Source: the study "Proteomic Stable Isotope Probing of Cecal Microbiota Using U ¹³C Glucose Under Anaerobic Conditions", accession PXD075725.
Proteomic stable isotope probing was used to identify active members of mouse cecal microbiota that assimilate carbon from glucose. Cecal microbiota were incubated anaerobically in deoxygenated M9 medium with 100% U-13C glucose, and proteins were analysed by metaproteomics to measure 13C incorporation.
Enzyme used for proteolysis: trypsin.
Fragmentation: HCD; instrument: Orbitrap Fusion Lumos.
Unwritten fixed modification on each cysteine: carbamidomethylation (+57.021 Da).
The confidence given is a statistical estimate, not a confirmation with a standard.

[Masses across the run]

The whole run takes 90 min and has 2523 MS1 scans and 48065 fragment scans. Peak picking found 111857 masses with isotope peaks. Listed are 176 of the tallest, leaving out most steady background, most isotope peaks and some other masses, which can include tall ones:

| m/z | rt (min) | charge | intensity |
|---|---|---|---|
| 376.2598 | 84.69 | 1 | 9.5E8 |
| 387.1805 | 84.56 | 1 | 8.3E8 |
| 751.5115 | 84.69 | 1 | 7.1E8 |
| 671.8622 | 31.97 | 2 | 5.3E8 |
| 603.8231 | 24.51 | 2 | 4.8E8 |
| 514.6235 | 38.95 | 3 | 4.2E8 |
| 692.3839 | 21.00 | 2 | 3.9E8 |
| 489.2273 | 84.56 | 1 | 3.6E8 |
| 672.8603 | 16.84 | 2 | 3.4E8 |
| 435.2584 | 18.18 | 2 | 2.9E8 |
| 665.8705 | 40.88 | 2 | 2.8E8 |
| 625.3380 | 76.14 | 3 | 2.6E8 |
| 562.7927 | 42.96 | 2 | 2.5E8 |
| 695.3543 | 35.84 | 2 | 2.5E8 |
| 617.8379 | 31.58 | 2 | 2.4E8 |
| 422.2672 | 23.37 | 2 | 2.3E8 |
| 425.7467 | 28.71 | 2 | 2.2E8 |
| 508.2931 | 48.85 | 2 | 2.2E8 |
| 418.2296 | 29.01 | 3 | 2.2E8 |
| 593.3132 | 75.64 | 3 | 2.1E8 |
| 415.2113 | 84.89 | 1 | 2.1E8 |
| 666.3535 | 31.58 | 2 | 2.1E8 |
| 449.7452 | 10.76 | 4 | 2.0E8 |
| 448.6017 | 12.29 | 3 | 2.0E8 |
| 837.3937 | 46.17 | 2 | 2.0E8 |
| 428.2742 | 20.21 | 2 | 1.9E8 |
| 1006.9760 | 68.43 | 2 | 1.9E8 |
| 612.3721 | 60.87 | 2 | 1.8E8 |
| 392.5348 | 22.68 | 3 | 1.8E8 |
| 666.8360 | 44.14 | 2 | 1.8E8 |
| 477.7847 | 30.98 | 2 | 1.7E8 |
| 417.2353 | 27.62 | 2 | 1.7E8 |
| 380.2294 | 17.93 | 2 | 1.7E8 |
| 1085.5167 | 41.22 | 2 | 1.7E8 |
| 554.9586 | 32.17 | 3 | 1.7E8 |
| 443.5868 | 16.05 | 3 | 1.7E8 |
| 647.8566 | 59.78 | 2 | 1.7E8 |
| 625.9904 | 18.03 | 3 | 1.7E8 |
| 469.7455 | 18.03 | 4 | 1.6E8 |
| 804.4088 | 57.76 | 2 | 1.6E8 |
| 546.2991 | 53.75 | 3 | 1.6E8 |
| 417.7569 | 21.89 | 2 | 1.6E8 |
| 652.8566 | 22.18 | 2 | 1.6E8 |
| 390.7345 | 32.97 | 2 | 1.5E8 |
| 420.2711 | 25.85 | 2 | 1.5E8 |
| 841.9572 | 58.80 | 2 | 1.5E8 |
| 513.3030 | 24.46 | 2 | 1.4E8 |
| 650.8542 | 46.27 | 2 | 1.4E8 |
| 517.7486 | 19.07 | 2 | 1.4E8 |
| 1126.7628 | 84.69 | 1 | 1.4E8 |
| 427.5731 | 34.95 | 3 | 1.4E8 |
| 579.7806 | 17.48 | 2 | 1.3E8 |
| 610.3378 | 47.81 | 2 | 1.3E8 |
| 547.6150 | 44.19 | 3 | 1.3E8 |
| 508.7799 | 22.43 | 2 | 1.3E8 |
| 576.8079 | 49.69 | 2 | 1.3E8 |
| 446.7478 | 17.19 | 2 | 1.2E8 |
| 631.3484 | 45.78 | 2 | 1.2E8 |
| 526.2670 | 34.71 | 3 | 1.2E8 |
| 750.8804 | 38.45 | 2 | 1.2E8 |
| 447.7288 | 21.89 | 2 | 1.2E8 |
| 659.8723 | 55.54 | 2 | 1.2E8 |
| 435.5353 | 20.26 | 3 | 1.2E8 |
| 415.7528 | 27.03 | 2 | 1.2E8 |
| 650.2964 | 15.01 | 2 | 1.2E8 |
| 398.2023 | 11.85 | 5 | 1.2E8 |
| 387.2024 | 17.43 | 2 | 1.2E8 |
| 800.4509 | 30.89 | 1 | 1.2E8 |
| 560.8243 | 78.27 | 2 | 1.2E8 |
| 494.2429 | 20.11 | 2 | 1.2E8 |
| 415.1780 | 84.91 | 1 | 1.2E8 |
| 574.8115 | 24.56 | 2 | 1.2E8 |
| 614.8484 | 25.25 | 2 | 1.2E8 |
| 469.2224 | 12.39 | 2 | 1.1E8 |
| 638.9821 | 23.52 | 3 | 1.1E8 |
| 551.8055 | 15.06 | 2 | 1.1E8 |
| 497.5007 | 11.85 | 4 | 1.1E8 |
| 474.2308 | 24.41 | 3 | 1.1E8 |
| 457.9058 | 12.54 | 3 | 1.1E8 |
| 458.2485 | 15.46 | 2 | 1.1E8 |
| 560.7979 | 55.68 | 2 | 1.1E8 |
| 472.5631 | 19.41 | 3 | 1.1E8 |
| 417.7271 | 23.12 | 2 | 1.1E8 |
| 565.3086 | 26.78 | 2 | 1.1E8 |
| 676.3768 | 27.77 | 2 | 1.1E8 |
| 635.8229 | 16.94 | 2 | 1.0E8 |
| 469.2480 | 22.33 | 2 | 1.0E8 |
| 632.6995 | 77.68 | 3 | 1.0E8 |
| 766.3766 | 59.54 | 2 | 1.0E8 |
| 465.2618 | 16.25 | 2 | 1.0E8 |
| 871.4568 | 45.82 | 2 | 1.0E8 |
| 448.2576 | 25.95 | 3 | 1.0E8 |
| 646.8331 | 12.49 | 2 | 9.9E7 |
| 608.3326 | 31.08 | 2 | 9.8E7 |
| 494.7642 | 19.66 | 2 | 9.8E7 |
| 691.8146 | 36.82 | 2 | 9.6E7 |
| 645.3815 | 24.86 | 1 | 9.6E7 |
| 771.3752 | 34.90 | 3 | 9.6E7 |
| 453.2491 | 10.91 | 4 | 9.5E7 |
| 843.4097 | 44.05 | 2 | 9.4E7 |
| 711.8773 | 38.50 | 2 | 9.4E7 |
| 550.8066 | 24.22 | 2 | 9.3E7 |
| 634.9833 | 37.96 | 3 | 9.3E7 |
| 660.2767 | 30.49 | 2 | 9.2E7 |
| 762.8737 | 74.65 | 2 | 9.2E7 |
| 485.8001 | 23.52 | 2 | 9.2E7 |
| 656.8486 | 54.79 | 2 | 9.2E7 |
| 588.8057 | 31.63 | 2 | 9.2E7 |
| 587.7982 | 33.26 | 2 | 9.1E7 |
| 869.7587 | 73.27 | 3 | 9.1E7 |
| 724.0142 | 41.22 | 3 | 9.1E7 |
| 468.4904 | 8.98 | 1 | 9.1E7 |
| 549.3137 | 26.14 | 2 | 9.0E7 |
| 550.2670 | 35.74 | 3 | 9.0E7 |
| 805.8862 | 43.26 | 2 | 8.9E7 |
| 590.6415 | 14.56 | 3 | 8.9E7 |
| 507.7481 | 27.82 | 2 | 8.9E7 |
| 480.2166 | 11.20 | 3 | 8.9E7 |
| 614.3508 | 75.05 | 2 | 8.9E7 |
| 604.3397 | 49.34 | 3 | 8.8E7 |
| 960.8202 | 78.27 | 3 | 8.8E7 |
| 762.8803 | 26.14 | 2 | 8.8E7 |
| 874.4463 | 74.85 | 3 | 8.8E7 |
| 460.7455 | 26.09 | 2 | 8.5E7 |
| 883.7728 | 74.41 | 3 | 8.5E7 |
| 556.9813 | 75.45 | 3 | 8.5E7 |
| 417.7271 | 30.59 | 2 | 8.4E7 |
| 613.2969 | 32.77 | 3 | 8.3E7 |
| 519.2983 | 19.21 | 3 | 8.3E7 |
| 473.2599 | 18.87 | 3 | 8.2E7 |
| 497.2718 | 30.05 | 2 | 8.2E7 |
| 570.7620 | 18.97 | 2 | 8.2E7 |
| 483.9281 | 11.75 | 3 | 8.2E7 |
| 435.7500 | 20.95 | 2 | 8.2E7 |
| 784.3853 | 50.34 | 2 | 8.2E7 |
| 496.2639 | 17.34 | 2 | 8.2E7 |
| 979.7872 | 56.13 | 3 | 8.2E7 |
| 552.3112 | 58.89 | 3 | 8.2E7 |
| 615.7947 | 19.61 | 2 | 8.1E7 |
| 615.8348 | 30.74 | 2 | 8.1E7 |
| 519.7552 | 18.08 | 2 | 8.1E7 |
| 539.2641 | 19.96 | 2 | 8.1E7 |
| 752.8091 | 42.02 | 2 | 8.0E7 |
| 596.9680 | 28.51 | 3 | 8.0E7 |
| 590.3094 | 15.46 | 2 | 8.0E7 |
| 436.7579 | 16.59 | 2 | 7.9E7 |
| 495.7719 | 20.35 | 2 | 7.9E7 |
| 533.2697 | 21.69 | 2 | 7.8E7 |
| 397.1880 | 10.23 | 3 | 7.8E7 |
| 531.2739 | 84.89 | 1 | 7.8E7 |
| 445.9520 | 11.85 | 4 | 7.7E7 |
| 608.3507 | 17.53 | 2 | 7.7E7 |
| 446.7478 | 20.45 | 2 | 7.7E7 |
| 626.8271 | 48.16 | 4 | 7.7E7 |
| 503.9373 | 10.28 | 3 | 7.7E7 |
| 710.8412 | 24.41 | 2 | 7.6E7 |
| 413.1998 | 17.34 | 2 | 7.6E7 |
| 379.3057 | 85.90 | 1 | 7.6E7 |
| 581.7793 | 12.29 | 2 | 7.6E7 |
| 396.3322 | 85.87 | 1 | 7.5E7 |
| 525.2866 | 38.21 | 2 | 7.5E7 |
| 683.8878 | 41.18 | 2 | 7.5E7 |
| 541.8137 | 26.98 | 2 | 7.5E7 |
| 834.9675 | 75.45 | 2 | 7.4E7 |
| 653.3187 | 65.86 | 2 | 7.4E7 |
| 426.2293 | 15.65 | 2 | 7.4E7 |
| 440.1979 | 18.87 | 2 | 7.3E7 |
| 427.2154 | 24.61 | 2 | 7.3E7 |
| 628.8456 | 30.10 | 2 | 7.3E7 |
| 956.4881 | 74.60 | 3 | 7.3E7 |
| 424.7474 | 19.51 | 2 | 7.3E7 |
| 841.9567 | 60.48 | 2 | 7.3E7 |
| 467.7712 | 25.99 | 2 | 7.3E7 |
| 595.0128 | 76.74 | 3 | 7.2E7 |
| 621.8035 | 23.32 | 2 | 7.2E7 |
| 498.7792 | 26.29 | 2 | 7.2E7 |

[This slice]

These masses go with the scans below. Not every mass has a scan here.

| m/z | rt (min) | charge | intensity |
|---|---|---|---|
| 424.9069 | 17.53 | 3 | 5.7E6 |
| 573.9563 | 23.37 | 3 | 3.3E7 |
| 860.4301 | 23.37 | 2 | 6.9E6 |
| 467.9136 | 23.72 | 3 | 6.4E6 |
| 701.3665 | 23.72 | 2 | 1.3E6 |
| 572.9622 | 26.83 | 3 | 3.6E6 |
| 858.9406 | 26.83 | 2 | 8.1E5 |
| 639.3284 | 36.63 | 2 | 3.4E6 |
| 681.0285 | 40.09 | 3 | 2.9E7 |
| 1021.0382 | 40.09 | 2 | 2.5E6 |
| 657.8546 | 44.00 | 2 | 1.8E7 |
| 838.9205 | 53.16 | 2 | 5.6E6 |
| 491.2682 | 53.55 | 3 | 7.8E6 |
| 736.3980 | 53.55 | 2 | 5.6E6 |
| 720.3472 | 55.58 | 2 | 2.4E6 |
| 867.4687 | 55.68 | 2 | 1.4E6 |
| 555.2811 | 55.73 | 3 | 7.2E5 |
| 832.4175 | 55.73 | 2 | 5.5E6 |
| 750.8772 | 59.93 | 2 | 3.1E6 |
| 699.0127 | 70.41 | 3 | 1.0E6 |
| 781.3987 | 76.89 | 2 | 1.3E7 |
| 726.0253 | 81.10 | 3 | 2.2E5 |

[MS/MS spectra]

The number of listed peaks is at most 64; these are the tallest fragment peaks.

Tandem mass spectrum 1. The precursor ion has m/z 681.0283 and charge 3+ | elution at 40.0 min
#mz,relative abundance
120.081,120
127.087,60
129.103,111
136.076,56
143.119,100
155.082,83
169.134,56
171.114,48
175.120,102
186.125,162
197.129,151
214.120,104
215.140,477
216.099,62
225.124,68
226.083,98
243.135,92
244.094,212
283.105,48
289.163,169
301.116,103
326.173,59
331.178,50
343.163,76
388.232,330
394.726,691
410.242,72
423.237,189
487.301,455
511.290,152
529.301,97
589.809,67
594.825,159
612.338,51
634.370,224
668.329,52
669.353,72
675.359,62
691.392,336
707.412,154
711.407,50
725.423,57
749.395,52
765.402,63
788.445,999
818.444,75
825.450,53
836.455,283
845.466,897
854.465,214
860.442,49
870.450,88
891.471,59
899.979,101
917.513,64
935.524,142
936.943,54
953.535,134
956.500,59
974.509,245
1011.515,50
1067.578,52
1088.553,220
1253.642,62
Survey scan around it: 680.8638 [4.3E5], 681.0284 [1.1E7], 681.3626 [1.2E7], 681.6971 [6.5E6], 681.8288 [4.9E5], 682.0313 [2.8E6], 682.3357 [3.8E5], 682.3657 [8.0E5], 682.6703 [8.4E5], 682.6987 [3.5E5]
Possible sequences:
1. EIGKTPVEVNEGPGFVVNR (confident)
Peak labels: 175.120: y1 +R | 289.163: y2 +N | 388.232: y3 +V | 487.301: y4 +V | 634.370: y5 +F | 691.392: y6 +G | 788.445: y7 +P | 394.726: y7 2+ | 845.466: y8 +G | 423.237: y8 2+ | 974.509: y9 +E | 1088.553: y10 +N | 899.979: y17 2+ | 243.135: b2 +EI | 529.301: b5 +GKT | 725.423: b7 +PV | 854.465: b8 +E | 953.535: b9 +V | 1067.578: b10 +N | 1253.642: b12 +EG | 891.471: y17-NH3 2+ | 225.124: b2-H2O | 410.242: b4-H2O | 511.290: b5-H2O | 707.412: b7-H2O | 836.455: b8-H2O | 935.524: b9-H2O | 589.809: b11-H2O 2+ | 215.140: a2 | 675.359: p-NH3 3+ | 127.087: internal GP-CO | 143.119: internal IG-CO | 155.082: internal GP | 169.134: internal PV-CO | 171.114: internal IG | 186.125: internal GK | 197.129: internal PV | 214.120: internal VN | 216.099: internal NE-CO | 226.083: internal NE-H2O | 244.094: internal NE | 283.105: internal NEG-H2O | 301.116: internal NEG | 326.173: internal PVE | 343.163: internal EVN | 668.329: internal PVEVNE | 120.081: imm F

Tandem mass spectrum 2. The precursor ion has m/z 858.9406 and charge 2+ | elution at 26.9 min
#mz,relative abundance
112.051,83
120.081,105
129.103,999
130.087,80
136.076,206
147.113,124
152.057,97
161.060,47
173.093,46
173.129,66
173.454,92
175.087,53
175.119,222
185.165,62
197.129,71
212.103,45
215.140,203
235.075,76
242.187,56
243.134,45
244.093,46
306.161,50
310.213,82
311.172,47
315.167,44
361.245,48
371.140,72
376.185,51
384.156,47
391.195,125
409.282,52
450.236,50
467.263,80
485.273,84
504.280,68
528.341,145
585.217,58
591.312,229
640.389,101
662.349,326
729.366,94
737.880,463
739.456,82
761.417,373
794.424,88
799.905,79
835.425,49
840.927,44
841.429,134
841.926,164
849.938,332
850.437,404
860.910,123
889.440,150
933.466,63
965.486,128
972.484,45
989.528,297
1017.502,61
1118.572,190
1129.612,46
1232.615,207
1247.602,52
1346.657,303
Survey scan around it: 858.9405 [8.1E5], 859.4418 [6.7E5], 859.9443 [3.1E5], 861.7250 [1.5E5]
Possible sequences:
1. EIKNNEEVVASLSER (confident)
Peak labels: 175.119: y1 +R | 391.195: y3 +SE | 504.280: y4 +L | 591.312: y5 +S | 662.349: y6 +A | 761.417: y7 +V | 989.528: y9 +EV | 1118.572: y10 +E | 1232.615: y11 +N | 1346.657: y12 +N | 737.880: y13 2+ +K | 794.424: y14 2+ +I | 243.134: b2 +EI | 485.273: b4 +KN | 729.366: y13-NH3 2+ | 467.263: b4-H2O | 215.140: a2 | 849.938: p-H2O 2+ | 850.437: p-NH3 2+ | 242.187: internal IK | 244.093: internal NE

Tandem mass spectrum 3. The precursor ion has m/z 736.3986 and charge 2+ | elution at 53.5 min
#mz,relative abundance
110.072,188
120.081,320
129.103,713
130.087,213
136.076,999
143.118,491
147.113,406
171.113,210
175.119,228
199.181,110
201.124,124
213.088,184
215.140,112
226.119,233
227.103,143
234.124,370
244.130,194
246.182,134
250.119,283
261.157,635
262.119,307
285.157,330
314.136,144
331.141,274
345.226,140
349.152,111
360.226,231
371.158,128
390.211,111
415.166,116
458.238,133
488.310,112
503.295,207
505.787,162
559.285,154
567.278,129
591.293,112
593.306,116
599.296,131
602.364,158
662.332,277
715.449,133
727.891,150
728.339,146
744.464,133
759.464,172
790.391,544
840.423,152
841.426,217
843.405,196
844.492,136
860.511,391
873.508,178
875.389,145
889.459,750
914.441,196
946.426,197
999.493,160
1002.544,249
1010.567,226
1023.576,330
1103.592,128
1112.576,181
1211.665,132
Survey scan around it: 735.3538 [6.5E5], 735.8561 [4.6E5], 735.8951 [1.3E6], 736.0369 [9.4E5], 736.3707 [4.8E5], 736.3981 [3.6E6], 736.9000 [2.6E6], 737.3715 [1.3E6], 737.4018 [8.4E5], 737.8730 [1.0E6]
Possible sequences:
1. NFSLHELTGIVNK (confident)
Peak labels: 147.113: y1 +K | 261.157: y2 +N | 360.226: y3 +V | 744.464: y7 | 873.508: y8 +E | 1010.567: y9 +H | 505.787: y9 2+ | 262.119: b2 +NF | 349.152: b3 +S | 599.296: b5 +LH | 728.339: b6 +E | 841.426: b7 +L | 999.493: b9 +TG | 1112.576: b10 +I | 129.103: y1-H2O | 130.087: y1-NH3 | 244.130: y2-NH3 | 331.141: b3-H2O | 234.124: a2 | 727.891: p-NH3 2+ | 110.072: imm H | 120.081: imm F
Likely co-fragmented peptide: GLNYYTGTIIEVK, 2+, precursor 735.90. Ions: 171.113: b2 | 246.182: y2 | 285.157: b3 | 488.310: y4 | 759.464: y7 | 860.511: y8 | 1023.576: y9

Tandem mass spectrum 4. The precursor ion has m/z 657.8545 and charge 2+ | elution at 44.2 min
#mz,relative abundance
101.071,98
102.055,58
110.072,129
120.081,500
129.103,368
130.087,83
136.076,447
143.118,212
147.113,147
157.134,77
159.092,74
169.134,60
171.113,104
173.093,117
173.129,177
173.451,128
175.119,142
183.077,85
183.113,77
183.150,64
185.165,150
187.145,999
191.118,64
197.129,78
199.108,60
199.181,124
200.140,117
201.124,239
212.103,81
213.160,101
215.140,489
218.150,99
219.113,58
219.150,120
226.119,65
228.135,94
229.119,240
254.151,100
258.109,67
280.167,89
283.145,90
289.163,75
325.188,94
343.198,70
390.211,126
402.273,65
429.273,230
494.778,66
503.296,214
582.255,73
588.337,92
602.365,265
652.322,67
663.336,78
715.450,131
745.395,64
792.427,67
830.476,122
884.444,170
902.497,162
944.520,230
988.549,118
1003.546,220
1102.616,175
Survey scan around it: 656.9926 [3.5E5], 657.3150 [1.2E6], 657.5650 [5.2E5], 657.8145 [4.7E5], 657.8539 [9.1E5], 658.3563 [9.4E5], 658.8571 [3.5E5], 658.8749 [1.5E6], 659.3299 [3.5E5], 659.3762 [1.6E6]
Possible sequences:
1. EAGLNDITLVGGR (fairly confident)
Peak labels: 175.119: y1 +R | 289.163: y3 +GG | 602.365: y6 +TLV | 715.450: y7 +I | 830.476: y8 +D | 944.520: y9 +N | 258.109: b3 +EAG | 183.077: b2-H2O | 582.255: b6-H2O | 102.055: a1 | 173.093: a2

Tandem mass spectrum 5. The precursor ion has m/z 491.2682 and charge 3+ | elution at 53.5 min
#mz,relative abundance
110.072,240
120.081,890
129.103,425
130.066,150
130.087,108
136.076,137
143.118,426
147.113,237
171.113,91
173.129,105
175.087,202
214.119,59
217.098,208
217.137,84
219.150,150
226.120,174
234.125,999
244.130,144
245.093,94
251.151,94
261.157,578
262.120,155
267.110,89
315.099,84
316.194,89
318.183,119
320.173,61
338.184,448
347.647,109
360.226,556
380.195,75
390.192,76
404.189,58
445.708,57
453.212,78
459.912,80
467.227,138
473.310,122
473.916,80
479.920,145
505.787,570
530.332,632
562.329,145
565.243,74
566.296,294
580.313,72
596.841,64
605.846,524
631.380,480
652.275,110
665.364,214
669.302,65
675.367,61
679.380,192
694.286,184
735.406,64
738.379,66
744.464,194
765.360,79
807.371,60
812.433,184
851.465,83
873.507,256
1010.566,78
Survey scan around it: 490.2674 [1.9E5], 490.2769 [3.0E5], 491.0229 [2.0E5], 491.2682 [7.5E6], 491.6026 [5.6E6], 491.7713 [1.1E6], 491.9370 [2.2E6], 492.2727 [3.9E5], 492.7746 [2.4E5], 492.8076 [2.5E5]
The same neutral mass as scan 3, in a different charge state and at about the same time. Shared peaks include scan 3's b2, y1, y2, y3, y7, y8, y9 and y9 2+.
Possible sequences:
1. NFSLHELTGIVNK (confident)
Peak labels: 147.113: y1 +K | 261.157: y2 +N | 360.226: y3 +V | 473.310: y4 +I | 530.332: y5 +G | 631.380: y6 +T | 316.194: y6 2+ | 744.464: y7 +L | 873.507: y8 +E | 1010.566: y9 +H | 505.787: y9 2+ | 562.329: y10 2+ +L | 605.846: y11 2+ +S | 679.380: y12 2+ +F | 262.120: b2 +NF | 129.103: y1-H2O | 130.087: y1-NH3 | 244.130: y2-NH3 | 596.841: y11-H2O 2+ | 245.093: b2-NH3 | 234.125: a2 | 143.118: internal GI-CO | 171.113: internal GI | 214.119: internal VN | 251.151: internal LH | 267.110: internal HE | 320.173: internal SLH-H2O | 338.184: internal SLH | 380.195: internal LHE | 467.227: internal SLHE | 110.072: imm H | 120.081: imm F

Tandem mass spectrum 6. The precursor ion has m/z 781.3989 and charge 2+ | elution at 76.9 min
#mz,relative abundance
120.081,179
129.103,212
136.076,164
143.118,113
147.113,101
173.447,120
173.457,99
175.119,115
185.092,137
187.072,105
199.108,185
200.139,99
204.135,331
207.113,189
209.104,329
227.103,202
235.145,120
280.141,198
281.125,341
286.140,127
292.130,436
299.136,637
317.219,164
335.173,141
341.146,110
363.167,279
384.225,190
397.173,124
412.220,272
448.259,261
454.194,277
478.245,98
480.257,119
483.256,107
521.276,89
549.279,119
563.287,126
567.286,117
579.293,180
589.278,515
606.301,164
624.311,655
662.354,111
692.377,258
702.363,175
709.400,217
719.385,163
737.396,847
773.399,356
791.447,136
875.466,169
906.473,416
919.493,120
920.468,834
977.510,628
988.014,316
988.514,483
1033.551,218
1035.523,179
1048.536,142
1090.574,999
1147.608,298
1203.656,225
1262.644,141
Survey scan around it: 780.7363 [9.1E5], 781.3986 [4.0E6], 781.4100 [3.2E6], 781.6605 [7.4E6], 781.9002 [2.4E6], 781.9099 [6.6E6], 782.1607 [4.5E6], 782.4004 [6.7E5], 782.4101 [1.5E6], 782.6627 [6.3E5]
Possible sequences:
1. EGLDGLADVITTMAR (confident)
Peak labels: 175.119: y1 +R | 478.245: y4 +TMA | 579.293: y5 +T | 692.377: y6 +I | 791.447: y7 +V | 906.473: y8 +D | 977.510: y9 +A | 1147.608: y11 +GL | 1262.644: y12 +D | 187.072: b2 +EG | 480.257: y9-H2O 2+ | 397.173: b4-H2O | 454.194: b5-H2O | 286.140: internal GLD
Likely co-fragmented peptide: AHASTVGIPSNLPENGLGFLVEKEVDMLGK, 4+, precursor 781.41. Ions: 147.113: y1 | 204.135: y2 | 209.104: b2 | 280.141: b3 | 317.219: y3 | 448.259: y4 | 563.287: y5 | 567.286: b6 | 624.311: b7 | 662.354: y6 | 737.396: b8 | 919.493: y8 | 1035.523: b11 | 1048.536: y9

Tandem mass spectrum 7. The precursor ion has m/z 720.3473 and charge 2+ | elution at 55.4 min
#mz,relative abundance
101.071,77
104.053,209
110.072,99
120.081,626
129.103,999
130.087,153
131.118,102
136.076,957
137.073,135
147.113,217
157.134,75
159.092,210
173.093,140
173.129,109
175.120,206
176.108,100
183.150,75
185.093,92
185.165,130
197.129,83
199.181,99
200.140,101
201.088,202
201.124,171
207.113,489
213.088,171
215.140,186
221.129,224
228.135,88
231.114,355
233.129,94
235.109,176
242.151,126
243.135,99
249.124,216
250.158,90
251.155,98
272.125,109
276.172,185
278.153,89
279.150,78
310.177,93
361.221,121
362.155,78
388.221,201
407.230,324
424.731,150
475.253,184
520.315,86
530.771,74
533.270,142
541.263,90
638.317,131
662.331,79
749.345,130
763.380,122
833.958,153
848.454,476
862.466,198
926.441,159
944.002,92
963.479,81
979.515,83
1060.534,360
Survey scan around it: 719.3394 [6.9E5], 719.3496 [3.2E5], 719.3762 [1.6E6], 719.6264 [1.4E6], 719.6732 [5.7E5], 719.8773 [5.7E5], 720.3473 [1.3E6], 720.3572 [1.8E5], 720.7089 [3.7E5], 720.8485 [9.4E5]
Possible sequences:
1. FTMPDPLYSPSGK (confident)
Peak labels: 147.113: y1 +K | 388.221: y4 +PSG | 475.253: y5 +S | 638.317: y6 +Y | 848.454: y8 +PL | 424.731: y8 2+ | 963.479: y9 +D | 1060.534: y10 +P | 530.771: y10 2+ | 249.124: b2 +FT | 129.103: y1-H2O | 130.087: y1-NH3 | 231.114: b2-H2O | 362.155: b3-H2O | 221.129: a2 | 272.125: internal SPS | 104.053: imm M | 120.081: imm F | 136.076: imm Y

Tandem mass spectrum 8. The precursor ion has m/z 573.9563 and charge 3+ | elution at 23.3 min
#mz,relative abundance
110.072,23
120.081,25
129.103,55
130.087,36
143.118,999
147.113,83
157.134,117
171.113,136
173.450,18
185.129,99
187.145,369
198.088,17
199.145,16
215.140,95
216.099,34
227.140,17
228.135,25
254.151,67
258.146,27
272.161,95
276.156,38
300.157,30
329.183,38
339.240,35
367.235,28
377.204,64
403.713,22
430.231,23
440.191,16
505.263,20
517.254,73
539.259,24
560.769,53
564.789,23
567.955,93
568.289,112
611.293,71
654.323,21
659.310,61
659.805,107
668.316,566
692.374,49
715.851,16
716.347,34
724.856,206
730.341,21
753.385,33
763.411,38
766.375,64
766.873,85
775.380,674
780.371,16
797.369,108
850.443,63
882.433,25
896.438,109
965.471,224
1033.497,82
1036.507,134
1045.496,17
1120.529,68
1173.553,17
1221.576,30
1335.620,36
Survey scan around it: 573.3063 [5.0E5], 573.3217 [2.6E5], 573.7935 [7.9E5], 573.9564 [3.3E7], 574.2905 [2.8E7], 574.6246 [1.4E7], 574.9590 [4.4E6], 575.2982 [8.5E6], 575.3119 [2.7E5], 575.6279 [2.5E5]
Possible sequences:
1. GITINTSHVEYQTEK (confident)
Peak labels: 147.113: y1 +K | 276.156: y2 +E | 377.204: y3 +T | 505.263: y4 +Q | 797.369: y6 +EY | 896.438: y7 +V | 1033.497: y8 +H | 517.254: y8 2+ | 1120.529: y9 +S | 560.769: y9 2+ | 1221.576: y10 +T | 611.293: y10 2+ | 1335.620: y11 +N | 724.856: y12 2+ +I | 775.380: y13 2+ +T | 171.113: b2 +GI | 272.161: b3 +T | 129.103: y1-H2O | 130.087: y1-NH3 | 258.146: y2-H2O | 659.310: y11-H2O 2+ | 659.805: y11-NH3 2+ | 715.851: y12-H2O 2+ | 716.347: y12-NH3 2+ | 766.375: y13-H2O 2+ | 766.873: y13-NH3 2+ | 254.151: b3-H2O | 367.235: b4-H2O | 403.713: b8-H2O 2+ | 143.118: a2 | 567.955: p-H2O 3+ | 187.145: internal IT-CO | 198.088: internal NT-H2O | 215.140: internal IT | 216.099: internal NT | 228.135: internal IN | 329.183: internal TIN | 430.231: internal TINT | 440.191: internal NTSH | 110.072: imm H | 568.289: p-H2O 3+ 13C

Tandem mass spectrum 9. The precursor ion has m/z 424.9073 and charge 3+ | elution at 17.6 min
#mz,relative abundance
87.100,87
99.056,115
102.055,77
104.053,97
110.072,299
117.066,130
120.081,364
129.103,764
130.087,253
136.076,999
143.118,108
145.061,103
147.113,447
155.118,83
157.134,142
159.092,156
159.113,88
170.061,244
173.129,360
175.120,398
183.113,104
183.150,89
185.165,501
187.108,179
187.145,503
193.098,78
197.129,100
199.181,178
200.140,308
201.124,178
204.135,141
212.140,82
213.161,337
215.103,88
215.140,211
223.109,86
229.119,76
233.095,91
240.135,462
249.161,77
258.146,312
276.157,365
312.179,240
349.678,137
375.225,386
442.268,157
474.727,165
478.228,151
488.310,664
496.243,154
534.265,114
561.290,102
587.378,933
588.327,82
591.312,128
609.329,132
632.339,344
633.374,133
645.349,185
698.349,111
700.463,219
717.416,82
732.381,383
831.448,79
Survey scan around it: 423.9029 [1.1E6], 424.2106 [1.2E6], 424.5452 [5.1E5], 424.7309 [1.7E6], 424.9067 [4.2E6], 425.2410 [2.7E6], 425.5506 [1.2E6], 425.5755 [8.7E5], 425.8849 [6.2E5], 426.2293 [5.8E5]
Possible sequences:
1. KVDVVSGYIHR (confident)
Peak labels: 175.120: y1 +R | 312.179: y2 +H | 588.327: y4 +YI | 645.349: y5 +G | 732.381: y6 +S | 831.448: y7 +V | 442.268: b4 | 110.072: imm H | 136.076: imm Y

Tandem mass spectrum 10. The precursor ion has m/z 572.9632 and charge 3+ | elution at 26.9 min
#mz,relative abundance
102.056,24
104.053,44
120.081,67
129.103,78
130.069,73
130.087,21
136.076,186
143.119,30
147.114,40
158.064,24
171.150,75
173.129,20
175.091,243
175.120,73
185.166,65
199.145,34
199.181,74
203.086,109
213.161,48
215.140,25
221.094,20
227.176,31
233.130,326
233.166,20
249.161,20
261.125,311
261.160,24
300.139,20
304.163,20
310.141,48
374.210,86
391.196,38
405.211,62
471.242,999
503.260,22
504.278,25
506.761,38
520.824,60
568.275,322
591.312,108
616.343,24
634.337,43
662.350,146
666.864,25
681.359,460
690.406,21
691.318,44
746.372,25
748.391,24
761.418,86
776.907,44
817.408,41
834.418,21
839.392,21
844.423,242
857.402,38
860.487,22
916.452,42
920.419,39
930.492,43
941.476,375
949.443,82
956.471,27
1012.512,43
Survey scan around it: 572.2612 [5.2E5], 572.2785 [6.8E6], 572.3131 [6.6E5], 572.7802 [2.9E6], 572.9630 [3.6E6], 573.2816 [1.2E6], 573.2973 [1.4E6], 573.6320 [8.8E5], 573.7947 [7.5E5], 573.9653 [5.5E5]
Same neutral mass as scan 2, in a different charge state and at about the same time. Recurring here: scan 2's y1, y3, y4, y5, y6 and y7.
Possible sequences:
1. EIKNNEEVVASLSER (fairly confident)
Peak labels: 175.120: y1 +R | 304.163: y2 +E | 391.196: y3 +S | 504.278: y4 +L | 591.312: y5 +S | 662.350: y6 +A | 761.418: y7 +V | 860.487: y8 +V | 857.402: b7 | 956.471: b8 +V | 839.392: b7-H2O | 102.056: a1 | 215.140: a2
Likely co-fragmented peptide: MAPYIYTER, 2+, precursor 572.28. Ions: 203.086: b2 | 300.139: b3 | 405.211: y3 | 568.275: y4 | 681.359: y5 | 844.423: y6 | 941.476: y7 | 1012.512: y8

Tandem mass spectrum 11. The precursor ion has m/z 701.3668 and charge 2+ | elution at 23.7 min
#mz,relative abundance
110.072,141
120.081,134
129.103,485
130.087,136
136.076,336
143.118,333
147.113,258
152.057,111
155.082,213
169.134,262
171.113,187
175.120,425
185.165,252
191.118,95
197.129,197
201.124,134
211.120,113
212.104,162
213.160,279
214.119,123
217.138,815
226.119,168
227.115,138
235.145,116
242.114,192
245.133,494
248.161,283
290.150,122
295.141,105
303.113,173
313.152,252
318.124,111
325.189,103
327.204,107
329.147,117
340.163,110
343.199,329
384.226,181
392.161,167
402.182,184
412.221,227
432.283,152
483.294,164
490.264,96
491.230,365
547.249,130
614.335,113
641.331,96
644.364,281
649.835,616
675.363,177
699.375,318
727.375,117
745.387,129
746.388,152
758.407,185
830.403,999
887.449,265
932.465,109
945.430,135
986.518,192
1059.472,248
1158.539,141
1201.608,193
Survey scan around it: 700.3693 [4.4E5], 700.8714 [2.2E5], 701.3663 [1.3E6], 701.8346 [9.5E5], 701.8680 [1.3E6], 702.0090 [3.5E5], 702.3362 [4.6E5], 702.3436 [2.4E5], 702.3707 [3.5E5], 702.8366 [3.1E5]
Possible sequences:
1. ARELGAEGIGLCR (fairly confident)
Peak labels: 175.120: y1 +R | 675.363: y6 | 932.465: y9 +GAE | 727.375: b7 | 318.124: y2-NH3 | 211.120: b2-NH3 | 340.163: b3-NH3 | 699.375: a7
Likely co-fragmented peptide: MLVNDPSVQEDR, 2+, precursor 701.84. Ions: 245.133: b2 | 547.249: y4 | 830.403: y7 | 945.430: y8 | 1059.472: y9 | 1158.539: y10

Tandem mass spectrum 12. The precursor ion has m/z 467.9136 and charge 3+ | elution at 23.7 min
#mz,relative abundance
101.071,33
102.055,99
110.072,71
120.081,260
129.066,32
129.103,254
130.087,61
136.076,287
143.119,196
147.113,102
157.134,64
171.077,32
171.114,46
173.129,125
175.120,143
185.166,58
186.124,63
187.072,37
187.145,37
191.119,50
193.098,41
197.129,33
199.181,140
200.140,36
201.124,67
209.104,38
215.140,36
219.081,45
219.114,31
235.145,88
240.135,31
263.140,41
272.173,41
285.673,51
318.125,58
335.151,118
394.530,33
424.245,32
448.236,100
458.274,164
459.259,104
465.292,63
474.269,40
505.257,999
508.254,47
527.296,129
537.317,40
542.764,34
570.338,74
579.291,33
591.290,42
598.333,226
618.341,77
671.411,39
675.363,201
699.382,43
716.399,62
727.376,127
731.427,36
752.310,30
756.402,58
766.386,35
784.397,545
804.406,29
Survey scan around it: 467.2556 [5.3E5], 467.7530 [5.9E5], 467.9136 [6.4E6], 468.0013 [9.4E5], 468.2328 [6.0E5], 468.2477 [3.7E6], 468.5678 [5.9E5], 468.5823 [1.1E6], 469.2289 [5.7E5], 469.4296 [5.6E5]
Same neutral mass as scan 11, at another charge and at about the same time. Shared peaks include scan 11's b7, y1 and y6.
Possible sequences:
1. ARELGAEGIGLCR (confident)
Peak labels: 175.120: y1 +R | 335.151: y2 +C | 448.236: y3 +L | 505.257: y4 +G | 618.341: y5 +I | 675.363: y6 +G | 804.406: y7 +E | 527.296: b5 | 598.333: b6 +A | 727.376: b7 +E | 784.397: b8 +G | 318.125: y2-NH3 | 579.291: y11-NH3 2+ | 766.386: b8-H2O | 570.338: a6 | 699.382: a7 | 756.402: a8 | 101.071: internal GA-CO | 129.066: internal GA | 143.119: internal LG-CO | 171.114: internal LG | 187.072: internal EG | 102.055: imm E

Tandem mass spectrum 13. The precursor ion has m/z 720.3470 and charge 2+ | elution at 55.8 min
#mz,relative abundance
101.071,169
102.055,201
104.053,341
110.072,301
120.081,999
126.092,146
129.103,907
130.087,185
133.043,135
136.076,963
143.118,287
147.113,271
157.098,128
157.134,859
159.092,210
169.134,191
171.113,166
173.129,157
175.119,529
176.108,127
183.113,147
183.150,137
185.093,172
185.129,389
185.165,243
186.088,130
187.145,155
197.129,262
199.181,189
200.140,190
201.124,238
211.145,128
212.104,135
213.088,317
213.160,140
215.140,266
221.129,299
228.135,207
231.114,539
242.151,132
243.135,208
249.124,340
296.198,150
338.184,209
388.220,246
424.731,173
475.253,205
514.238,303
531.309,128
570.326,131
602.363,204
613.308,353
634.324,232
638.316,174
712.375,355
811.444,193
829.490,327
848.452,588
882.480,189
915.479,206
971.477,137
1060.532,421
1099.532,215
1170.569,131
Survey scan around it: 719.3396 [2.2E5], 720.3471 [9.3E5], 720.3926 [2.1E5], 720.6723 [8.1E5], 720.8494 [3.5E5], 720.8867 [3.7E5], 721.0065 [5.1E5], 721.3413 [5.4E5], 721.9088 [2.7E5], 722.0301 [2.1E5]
Same precursor as scan 7 and at about the same time. Shared peaks include scan 7's b2, y1, y4, y5, y6, y8, y8 2+ and y10.
Possible sequences:
1. FTMPDPLYSPSGK (confident)
Peak labels: 147.113: y1 +K | 388.220: y4 +PSG | 475.253: y5 +S | 638.316: y6 +Y | 848.452: y8 +PL | 424.731: y8 2+ | 1060.532: y10 +PD | 249.124: b2 +FT | 129.103: y1-H2O | 130.087: y1-NH3 | 231.114: b2-H2O | 221.129: a2 | 104.053: imm M | 120.081: imm F | 136.076: imm Y

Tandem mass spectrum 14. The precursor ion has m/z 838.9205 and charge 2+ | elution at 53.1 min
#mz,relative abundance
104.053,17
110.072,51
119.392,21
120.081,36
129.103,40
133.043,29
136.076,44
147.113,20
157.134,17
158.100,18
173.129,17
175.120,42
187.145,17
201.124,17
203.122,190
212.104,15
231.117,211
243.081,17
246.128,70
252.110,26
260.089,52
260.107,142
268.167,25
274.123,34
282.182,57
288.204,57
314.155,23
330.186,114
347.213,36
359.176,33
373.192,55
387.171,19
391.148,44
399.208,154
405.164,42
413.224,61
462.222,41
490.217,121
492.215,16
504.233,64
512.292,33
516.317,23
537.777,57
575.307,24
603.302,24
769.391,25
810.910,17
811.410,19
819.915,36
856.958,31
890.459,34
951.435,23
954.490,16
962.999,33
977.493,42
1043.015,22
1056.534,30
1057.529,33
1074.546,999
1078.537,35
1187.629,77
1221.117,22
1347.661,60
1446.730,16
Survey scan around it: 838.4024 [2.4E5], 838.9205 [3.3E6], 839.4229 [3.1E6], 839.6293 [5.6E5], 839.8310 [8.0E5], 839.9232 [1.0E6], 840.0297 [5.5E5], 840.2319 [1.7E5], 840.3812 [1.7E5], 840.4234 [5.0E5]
Possible sequences:
1. MVVCIPSGSTEVEIR (confident)
Peak labels: 175.120: y1 +R | 288.204: y2 +I | 516.317: y4 +VE | 890.459: y8 | 977.493: y9 +S | 1074.546: y10 +P | 537.777: y10 2+ | 1187.629: y11 +I | 1347.661: y12 +C | 1446.730: y13 +V | 231.117: b2 +MV | 330.186: b3 +V | 490.217: b4 +C | 603.302: b5 +I | 1056.534: y10-H2O | 1057.529: y10-NH3 | 203.122: a2 | 462.222: a4 | 575.307: a5 | 246.128: internal CI-CO | 260.107: internal VC | 274.123: internal CI | 359.176: internal VVC | 373.192: internal VCI | 104.053: imm M | 133.043: imm C(cam)

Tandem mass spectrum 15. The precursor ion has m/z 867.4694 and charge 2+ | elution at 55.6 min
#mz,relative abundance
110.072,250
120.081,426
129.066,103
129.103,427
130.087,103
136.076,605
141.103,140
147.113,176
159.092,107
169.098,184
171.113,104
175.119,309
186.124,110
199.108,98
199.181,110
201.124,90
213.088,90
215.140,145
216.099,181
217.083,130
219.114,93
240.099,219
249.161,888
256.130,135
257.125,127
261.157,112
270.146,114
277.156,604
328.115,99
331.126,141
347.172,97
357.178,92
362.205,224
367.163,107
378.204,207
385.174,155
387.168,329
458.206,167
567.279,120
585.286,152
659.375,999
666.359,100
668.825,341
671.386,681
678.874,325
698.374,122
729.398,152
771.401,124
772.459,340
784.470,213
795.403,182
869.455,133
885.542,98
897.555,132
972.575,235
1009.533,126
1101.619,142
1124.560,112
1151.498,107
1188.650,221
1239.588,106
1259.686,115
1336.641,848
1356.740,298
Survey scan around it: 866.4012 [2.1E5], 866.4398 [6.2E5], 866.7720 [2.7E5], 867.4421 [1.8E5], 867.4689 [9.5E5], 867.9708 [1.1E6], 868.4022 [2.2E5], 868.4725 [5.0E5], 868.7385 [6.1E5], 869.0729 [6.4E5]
Possible sequences:
1. YITPASESILPSITNK (confident)
Peak labels: 147.113: y1 +K | 261.157: y2 +N | 362.205: y3 +T | 659.375: y6 +PSI | 772.459: y7 +L | 885.542: y8 +I | 972.575: y9 +S | 1101.619: y10 +E | 1188.650: y11 +S | 1259.686: y12 +A | 1356.740: y13 +P | 678.874: y13 2+ | 729.398: y14 2+ +T | 277.156: b2 +YI | 378.204: b3 +T | 129.103: y1-H2O | 130.087: y1-NH3 | 249.161: a2 | 141.103: internal PA-CO | 169.098: internal PA | 171.113: internal TP-CO | 199.108: internal TP | 201.124: internal SI | 215.140: internal IT | 216.099: internal TN | 217.083: internal SE | 256.130: internal PAS | 270.146: internal TPA | 357.178: internal TPAS | 385.174: internal PASE | 585.286: internal PASESI | 136.076: imm Y

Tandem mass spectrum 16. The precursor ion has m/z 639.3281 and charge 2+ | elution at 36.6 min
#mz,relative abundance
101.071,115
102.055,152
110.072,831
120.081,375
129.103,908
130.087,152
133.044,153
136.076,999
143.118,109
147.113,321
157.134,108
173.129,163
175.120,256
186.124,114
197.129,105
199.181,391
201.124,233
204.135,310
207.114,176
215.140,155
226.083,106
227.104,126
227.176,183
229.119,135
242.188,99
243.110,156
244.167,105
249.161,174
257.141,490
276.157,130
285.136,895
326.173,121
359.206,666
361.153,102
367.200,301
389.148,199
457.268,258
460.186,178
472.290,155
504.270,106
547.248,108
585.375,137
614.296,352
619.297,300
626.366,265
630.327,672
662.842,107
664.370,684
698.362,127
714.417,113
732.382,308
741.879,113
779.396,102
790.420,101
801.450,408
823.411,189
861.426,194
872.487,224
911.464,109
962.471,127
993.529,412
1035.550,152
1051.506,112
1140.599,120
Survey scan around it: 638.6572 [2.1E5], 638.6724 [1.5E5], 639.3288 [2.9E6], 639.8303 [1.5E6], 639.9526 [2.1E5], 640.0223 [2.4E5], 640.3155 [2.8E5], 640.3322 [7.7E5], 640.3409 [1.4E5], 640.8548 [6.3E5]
Possible sequences:
1. QNYASELIPSR (confident)
Peak labels: 175.120: y1 +R | 359.206: y3 +PS | 472.290: y4 +I | 585.375: y5 +L | 714.417: y6 +E | 801.450: y7 +S | 872.487: y8 +A | 1035.550: y9 +Y | 243.110: b2 +QN | 226.083: b2-NH3 | 389.148: b3-NH3 | 460.186: b4-NH3 | 101.071: a1 | 630.327: p-H2O 2+ | 102.055: imm E | 136.076: imm Y

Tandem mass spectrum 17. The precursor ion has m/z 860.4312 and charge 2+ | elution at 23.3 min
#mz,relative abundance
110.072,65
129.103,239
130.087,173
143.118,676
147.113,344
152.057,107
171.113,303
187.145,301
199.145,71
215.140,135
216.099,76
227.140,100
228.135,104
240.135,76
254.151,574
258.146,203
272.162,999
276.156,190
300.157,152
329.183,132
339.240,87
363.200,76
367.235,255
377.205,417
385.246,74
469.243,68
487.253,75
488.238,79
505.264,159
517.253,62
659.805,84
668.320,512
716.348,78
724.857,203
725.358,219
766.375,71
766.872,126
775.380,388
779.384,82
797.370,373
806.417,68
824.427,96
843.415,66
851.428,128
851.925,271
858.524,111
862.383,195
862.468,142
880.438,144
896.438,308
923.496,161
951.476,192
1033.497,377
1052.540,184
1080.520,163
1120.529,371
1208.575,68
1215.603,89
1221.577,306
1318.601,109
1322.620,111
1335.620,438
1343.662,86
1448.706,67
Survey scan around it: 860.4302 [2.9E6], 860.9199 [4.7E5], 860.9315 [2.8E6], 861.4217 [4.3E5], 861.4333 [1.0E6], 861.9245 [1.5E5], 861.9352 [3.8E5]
The same neutral mass as scan 8, in a different charge state and at about the same time. Shared peaks include scan 8's y7, y8, y8 2+, y9, y10, y11, y12 2+ and y13 2+.
Possible sequences:
1. GITINTSHVEYQTEK (confident)
Peak labels: 147.113: y1 +K | 276.156: y2 +E | 377.205: y3 +T | 505.264: y4 +Q | 797.370: y6 +EY | 896.438: y7 +V | 1033.497: y8 +H | 517.253: y8 2+ | 1120.529: y9 +S | 1221.577: y10 +T | 1335.620: y11 +N | 1448.706: y12 +I | 724.857: y12 2+ | 775.380: y13 2+ +T | 171.113: b2 +GI | 272.162: b3 +T | 385.246: b4 +I | 824.427: b8 | 923.496: b9 +V | 1052.540: b10 +E | 1215.603: b11 +Y | 1343.662: b12 +Q | 129.103: y1-H2O | 130.087: y1-NH3 | 258.146: y2-H2O | 487.253: y4-H2O | 488.238: y4-NH3 | 1318.601: y11-NH3 | 659.805: y11-NH3 2+ | 716.348: y12-NH3 2+ | 766.375: y13-H2O 2+ | 766.872: y13-NH3 2+ | 254.151: b3-H2O | 367.235: b4-H2O | 806.417: b8-H2O | 143.118: a2 | 851.428: p-H2O 2+ | 851.925: p-NH3 2+ | 187.145: internal IT-CO | 215.140: internal IT | 216.099: internal NT | 228.135: internal IN | 329.183: internal TIN | 110.072: imm H | 725.358: y12 2+ 13C

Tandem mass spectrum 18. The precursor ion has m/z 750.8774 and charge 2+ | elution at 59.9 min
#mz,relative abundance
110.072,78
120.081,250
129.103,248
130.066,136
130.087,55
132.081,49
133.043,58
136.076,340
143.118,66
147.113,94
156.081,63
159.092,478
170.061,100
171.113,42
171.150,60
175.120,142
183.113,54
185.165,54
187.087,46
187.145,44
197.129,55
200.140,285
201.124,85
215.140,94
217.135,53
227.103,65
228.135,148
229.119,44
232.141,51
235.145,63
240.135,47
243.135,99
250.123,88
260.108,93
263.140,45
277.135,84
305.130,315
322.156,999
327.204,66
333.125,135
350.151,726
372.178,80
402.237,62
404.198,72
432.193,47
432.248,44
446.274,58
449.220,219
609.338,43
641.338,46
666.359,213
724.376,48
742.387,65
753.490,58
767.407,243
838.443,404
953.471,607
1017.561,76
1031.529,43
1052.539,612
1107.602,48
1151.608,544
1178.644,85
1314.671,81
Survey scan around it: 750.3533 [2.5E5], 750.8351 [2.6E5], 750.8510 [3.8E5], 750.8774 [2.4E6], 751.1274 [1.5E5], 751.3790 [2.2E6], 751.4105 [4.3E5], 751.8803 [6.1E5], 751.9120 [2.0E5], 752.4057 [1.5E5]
Possible sequences:
1. WYVVDATGYTLGR (confident)
Peak labels: 175.120: y1 +R | 232.141: y2 +G | 446.274: y4 +TL | 609.338: y5 +Y | 666.359: y6 +G | 767.407: y7 +T | 838.443: y8 +A | 953.471: y9 +D | 1052.539: y10 +V | 1151.608: y11 +V | 1314.671: y12 +Y | 350.151: b2 +WY | 449.220: b3 +V | 322.156: a2 | 143.118: internal LG-CO | 171.113: internal LG | 187.145: internal TL-CO | 197.129: internal TL-H2O | 215.140: internal TL | 235.145: internal YV-CO | 263.140: internal YV | 136.076: imm Y | 159.092: imm W

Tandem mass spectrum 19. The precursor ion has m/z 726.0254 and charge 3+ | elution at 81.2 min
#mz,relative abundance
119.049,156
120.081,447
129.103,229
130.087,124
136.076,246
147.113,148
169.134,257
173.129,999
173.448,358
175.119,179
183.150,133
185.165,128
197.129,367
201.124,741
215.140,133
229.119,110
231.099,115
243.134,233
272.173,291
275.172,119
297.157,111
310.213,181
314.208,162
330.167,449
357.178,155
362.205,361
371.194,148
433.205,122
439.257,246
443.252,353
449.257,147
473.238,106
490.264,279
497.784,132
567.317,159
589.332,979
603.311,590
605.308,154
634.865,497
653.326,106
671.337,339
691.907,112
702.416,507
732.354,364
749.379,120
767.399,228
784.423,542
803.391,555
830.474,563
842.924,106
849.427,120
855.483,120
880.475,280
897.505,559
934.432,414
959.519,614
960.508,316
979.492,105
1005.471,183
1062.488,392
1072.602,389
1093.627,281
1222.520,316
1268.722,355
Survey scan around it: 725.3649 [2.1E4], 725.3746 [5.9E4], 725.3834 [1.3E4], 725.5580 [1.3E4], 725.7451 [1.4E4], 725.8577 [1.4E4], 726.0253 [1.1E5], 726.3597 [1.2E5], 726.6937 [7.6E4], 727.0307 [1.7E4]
Possible sequences:
1. SIEIILDAVCGAMAEGLEER (confident)
Peak labels: 175.119: y1 +R | 433.205: y3 +EE | 603.311: y5 +GL | 732.354: y6 +E | 803.391: y7 +A | 934.432: y8 +M | 1005.471: y9 +A | 1062.488: y10 +G | 1222.520: y11 +C | 201.124: b2 +SI | 330.167: b3 +E | 443.252: b4 +I | 855.483: b8 | 173.129: a2 | 371.194: internal AEGL

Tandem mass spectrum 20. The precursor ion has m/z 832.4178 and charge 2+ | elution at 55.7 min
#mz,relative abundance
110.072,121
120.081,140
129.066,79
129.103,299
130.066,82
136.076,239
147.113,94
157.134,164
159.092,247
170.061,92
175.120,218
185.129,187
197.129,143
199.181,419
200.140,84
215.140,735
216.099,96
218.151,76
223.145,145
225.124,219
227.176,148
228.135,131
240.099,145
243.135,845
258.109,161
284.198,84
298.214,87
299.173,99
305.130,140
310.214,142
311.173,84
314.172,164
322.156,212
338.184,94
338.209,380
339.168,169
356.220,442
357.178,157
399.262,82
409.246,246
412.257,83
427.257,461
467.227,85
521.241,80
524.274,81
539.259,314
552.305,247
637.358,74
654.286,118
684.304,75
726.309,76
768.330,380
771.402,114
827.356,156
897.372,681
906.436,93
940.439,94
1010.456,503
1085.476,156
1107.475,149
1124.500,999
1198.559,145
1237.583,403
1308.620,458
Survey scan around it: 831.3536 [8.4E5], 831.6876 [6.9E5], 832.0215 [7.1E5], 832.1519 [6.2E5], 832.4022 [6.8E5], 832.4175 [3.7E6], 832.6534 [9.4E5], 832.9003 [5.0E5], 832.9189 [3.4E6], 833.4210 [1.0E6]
Possible sequences:
1. ELIALNLENDSNYR (confident)
Peak labels: 175.120: y1 +R | 338.184: y2 +Y | 539.259: y4 +SN | 654.286: y5 +D | 768.330: y6 +N | 897.372: y7 +E | 1010.456: y8 +L | 1124.500: y9 +N | 1237.583: y10 +L | 1308.620: y11 +A | 243.135: b2 +EL | 356.220: b3 +I | 427.257: b4 +A | 1107.475: y9-NH3 | 225.124: b2-H2O | 338.209: b3-H2O | 409.246: b4-H2O | 637.358: b6-NH3 | 215.140: a2 | 399.262: a4 | 157.134: internal IA-CO | 185.129: internal IA | 199.181: internal LI-CO | 200.140: internal LN-CO | 227.176: internal LI | 228.135: internal LN | 298.214: internal LIA | 299.173: internal ALN | 339.168: internal NLE-H2O | 357.178: internal NLE | 412.257: internal IALN | 136.076: imm Y

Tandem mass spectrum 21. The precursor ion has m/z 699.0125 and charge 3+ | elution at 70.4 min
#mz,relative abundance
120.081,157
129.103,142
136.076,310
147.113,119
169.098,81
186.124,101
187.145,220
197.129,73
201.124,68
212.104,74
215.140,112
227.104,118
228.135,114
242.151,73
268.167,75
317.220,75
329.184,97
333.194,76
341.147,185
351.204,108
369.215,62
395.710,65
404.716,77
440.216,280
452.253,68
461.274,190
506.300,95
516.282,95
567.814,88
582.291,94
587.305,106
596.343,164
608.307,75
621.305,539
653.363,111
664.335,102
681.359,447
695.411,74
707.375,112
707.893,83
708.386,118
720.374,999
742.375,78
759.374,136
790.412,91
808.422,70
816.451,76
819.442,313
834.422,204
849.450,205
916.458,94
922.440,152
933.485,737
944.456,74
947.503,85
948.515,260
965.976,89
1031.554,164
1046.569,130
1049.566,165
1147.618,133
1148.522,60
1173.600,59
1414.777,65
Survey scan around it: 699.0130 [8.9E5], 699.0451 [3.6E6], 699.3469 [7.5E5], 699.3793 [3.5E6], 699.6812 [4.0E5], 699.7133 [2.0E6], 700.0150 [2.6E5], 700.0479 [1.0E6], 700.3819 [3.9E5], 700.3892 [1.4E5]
Possible sequences:
1. KVECLEYPELGMEAIWK (fairly confident)
Peak labels: 147.113: y1 +K | 333.194: y2 +W | 834.422: y7 | 947.503: y8 +L | 1173.600: y10 +PE | 587.305: y10 2+ | 759.374: b6 | 922.440: b7 +Y | 129.103: y1-H2O | 136.076: imm Y
Likely co-fragmented peptide: AGLPNEVPAVTLNVVCGSGLK, 3+, precursor 699.04. Ions: 242.151: b3 | 317.220: y3 | 461.274: y5 | 582.291: b6 | 621.305: y6 | 681.359: b7 | 720.374: y7 | 819.442: y8 | 849.450: b9 | 933.485: y9 | 948.515: b10 | 1046.569: y10 | 1049.566: b11 | 1147.618: y11 | 1414.777: y14

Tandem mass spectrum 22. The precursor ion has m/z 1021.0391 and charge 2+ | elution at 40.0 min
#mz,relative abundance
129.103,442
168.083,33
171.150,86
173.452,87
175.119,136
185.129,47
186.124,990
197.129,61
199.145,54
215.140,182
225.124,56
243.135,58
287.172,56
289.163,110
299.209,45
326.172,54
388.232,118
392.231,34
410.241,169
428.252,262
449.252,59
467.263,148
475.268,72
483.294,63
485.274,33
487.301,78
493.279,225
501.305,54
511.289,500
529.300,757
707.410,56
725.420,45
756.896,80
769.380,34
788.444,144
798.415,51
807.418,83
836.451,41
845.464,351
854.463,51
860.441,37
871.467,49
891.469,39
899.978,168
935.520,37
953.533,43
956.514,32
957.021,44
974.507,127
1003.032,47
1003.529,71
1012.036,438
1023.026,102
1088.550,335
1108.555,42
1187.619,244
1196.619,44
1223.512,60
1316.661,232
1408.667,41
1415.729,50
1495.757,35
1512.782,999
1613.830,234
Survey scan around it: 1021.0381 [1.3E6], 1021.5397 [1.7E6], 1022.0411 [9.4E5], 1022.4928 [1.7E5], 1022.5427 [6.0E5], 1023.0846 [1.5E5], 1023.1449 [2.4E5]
Same neutral mass as scan 1, at another charge and at about the same time. Recurring here: scan 1's y2, y3, y4, y7, y8, y9, y10 and y17 2+.
Possible sequences:
1. EIGKTPVEVNEGPGFVVNR (confident)
Peak labels: 175.119: y1 +R | 289.163: y2 +N | 388.232: y3 +V | 487.301: y4 +V | 788.444: y7 +PGF | 845.464: y8 +G | 974.507: y9 +E | 1088.550: y10 +N | 1187.619: y11 +V | 1316.661: y12 +E | 1415.729: y13 +V | 1512.782: y14 +P | 756.896: y14 2+ | 1613.830: y15 +T | 807.418: y15 2+ | 871.467: y16 2+ +K | 899.978: y17 2+ +G | 956.514: y18 2+ +I | 243.135: b2 +EI | 428.252: b4 +GK | 529.300: b5 +T | 725.420: b7 +PV | 854.463: b8 +E | 953.533: b9 +V | 1196.619: b11 +NE | 1495.757: y14-NH3 | 798.415: y15-H2O 2+ | 891.469: y17-NH3 2+ | 225.124: b2-H2O | 410.241: b4-H2O | 511.289: b5-H2O | 707.410: b7-H2O | 836.451: b8-H2O | 935.520: b9-H2O | 769.380: b15-NH3 2+ | 215.140: a2 | 501.305: a5 | 1012.036: p-H2O 2+ | 171.150: internal VV-CO | 186.124: internal GK | 197.129: internal PV | 199.145: internal VV | 287.172: internal GKT | 299.209: internal IGK | 326.172: internal PVE | 957.021: y18 2+ 13C

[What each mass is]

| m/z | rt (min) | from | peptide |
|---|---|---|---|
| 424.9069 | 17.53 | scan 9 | KVDVVSGYIHR |
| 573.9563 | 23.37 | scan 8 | GITINTSHVEYQTEK |
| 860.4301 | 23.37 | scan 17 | GITINTSHVEYQTEK |
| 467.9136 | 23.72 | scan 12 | ARELGAEGIGLCR |
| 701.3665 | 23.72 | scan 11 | ARELGAEGIGLCR |
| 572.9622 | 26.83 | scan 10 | EIKNNEEVVASLSER |
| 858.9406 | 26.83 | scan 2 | EIKNNEEVVASLSER |
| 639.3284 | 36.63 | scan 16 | QNYASELIPSR |
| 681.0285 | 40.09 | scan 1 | EIGKTPVEVNEGPGFVVNR |
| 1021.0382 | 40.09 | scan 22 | EIGKTPVEVNEGPGFVVNR |
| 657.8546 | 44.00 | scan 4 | EAGLNDITLVGGR |
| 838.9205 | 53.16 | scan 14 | MVVCIPSGSTEVEIR |
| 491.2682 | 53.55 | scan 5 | NFSLHELTGIVNK |
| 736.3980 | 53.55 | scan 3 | NFSLHELTGIVNK |
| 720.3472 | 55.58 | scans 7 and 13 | FTMPDPLYSPSGK |
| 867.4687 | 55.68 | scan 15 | YITPASESILPSITNK |
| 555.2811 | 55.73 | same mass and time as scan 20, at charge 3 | ELIALNLENDSNYR |
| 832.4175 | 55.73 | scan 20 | ELIALNLENDSNYR |
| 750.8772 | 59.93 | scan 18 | WYVVDATGYTLGR |
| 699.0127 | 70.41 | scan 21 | KVECLEYPELGMEAIWK |
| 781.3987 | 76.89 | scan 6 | EGLDGLADVITTMAR |
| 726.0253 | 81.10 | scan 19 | SIEIILDAVCGAMAEGLEER |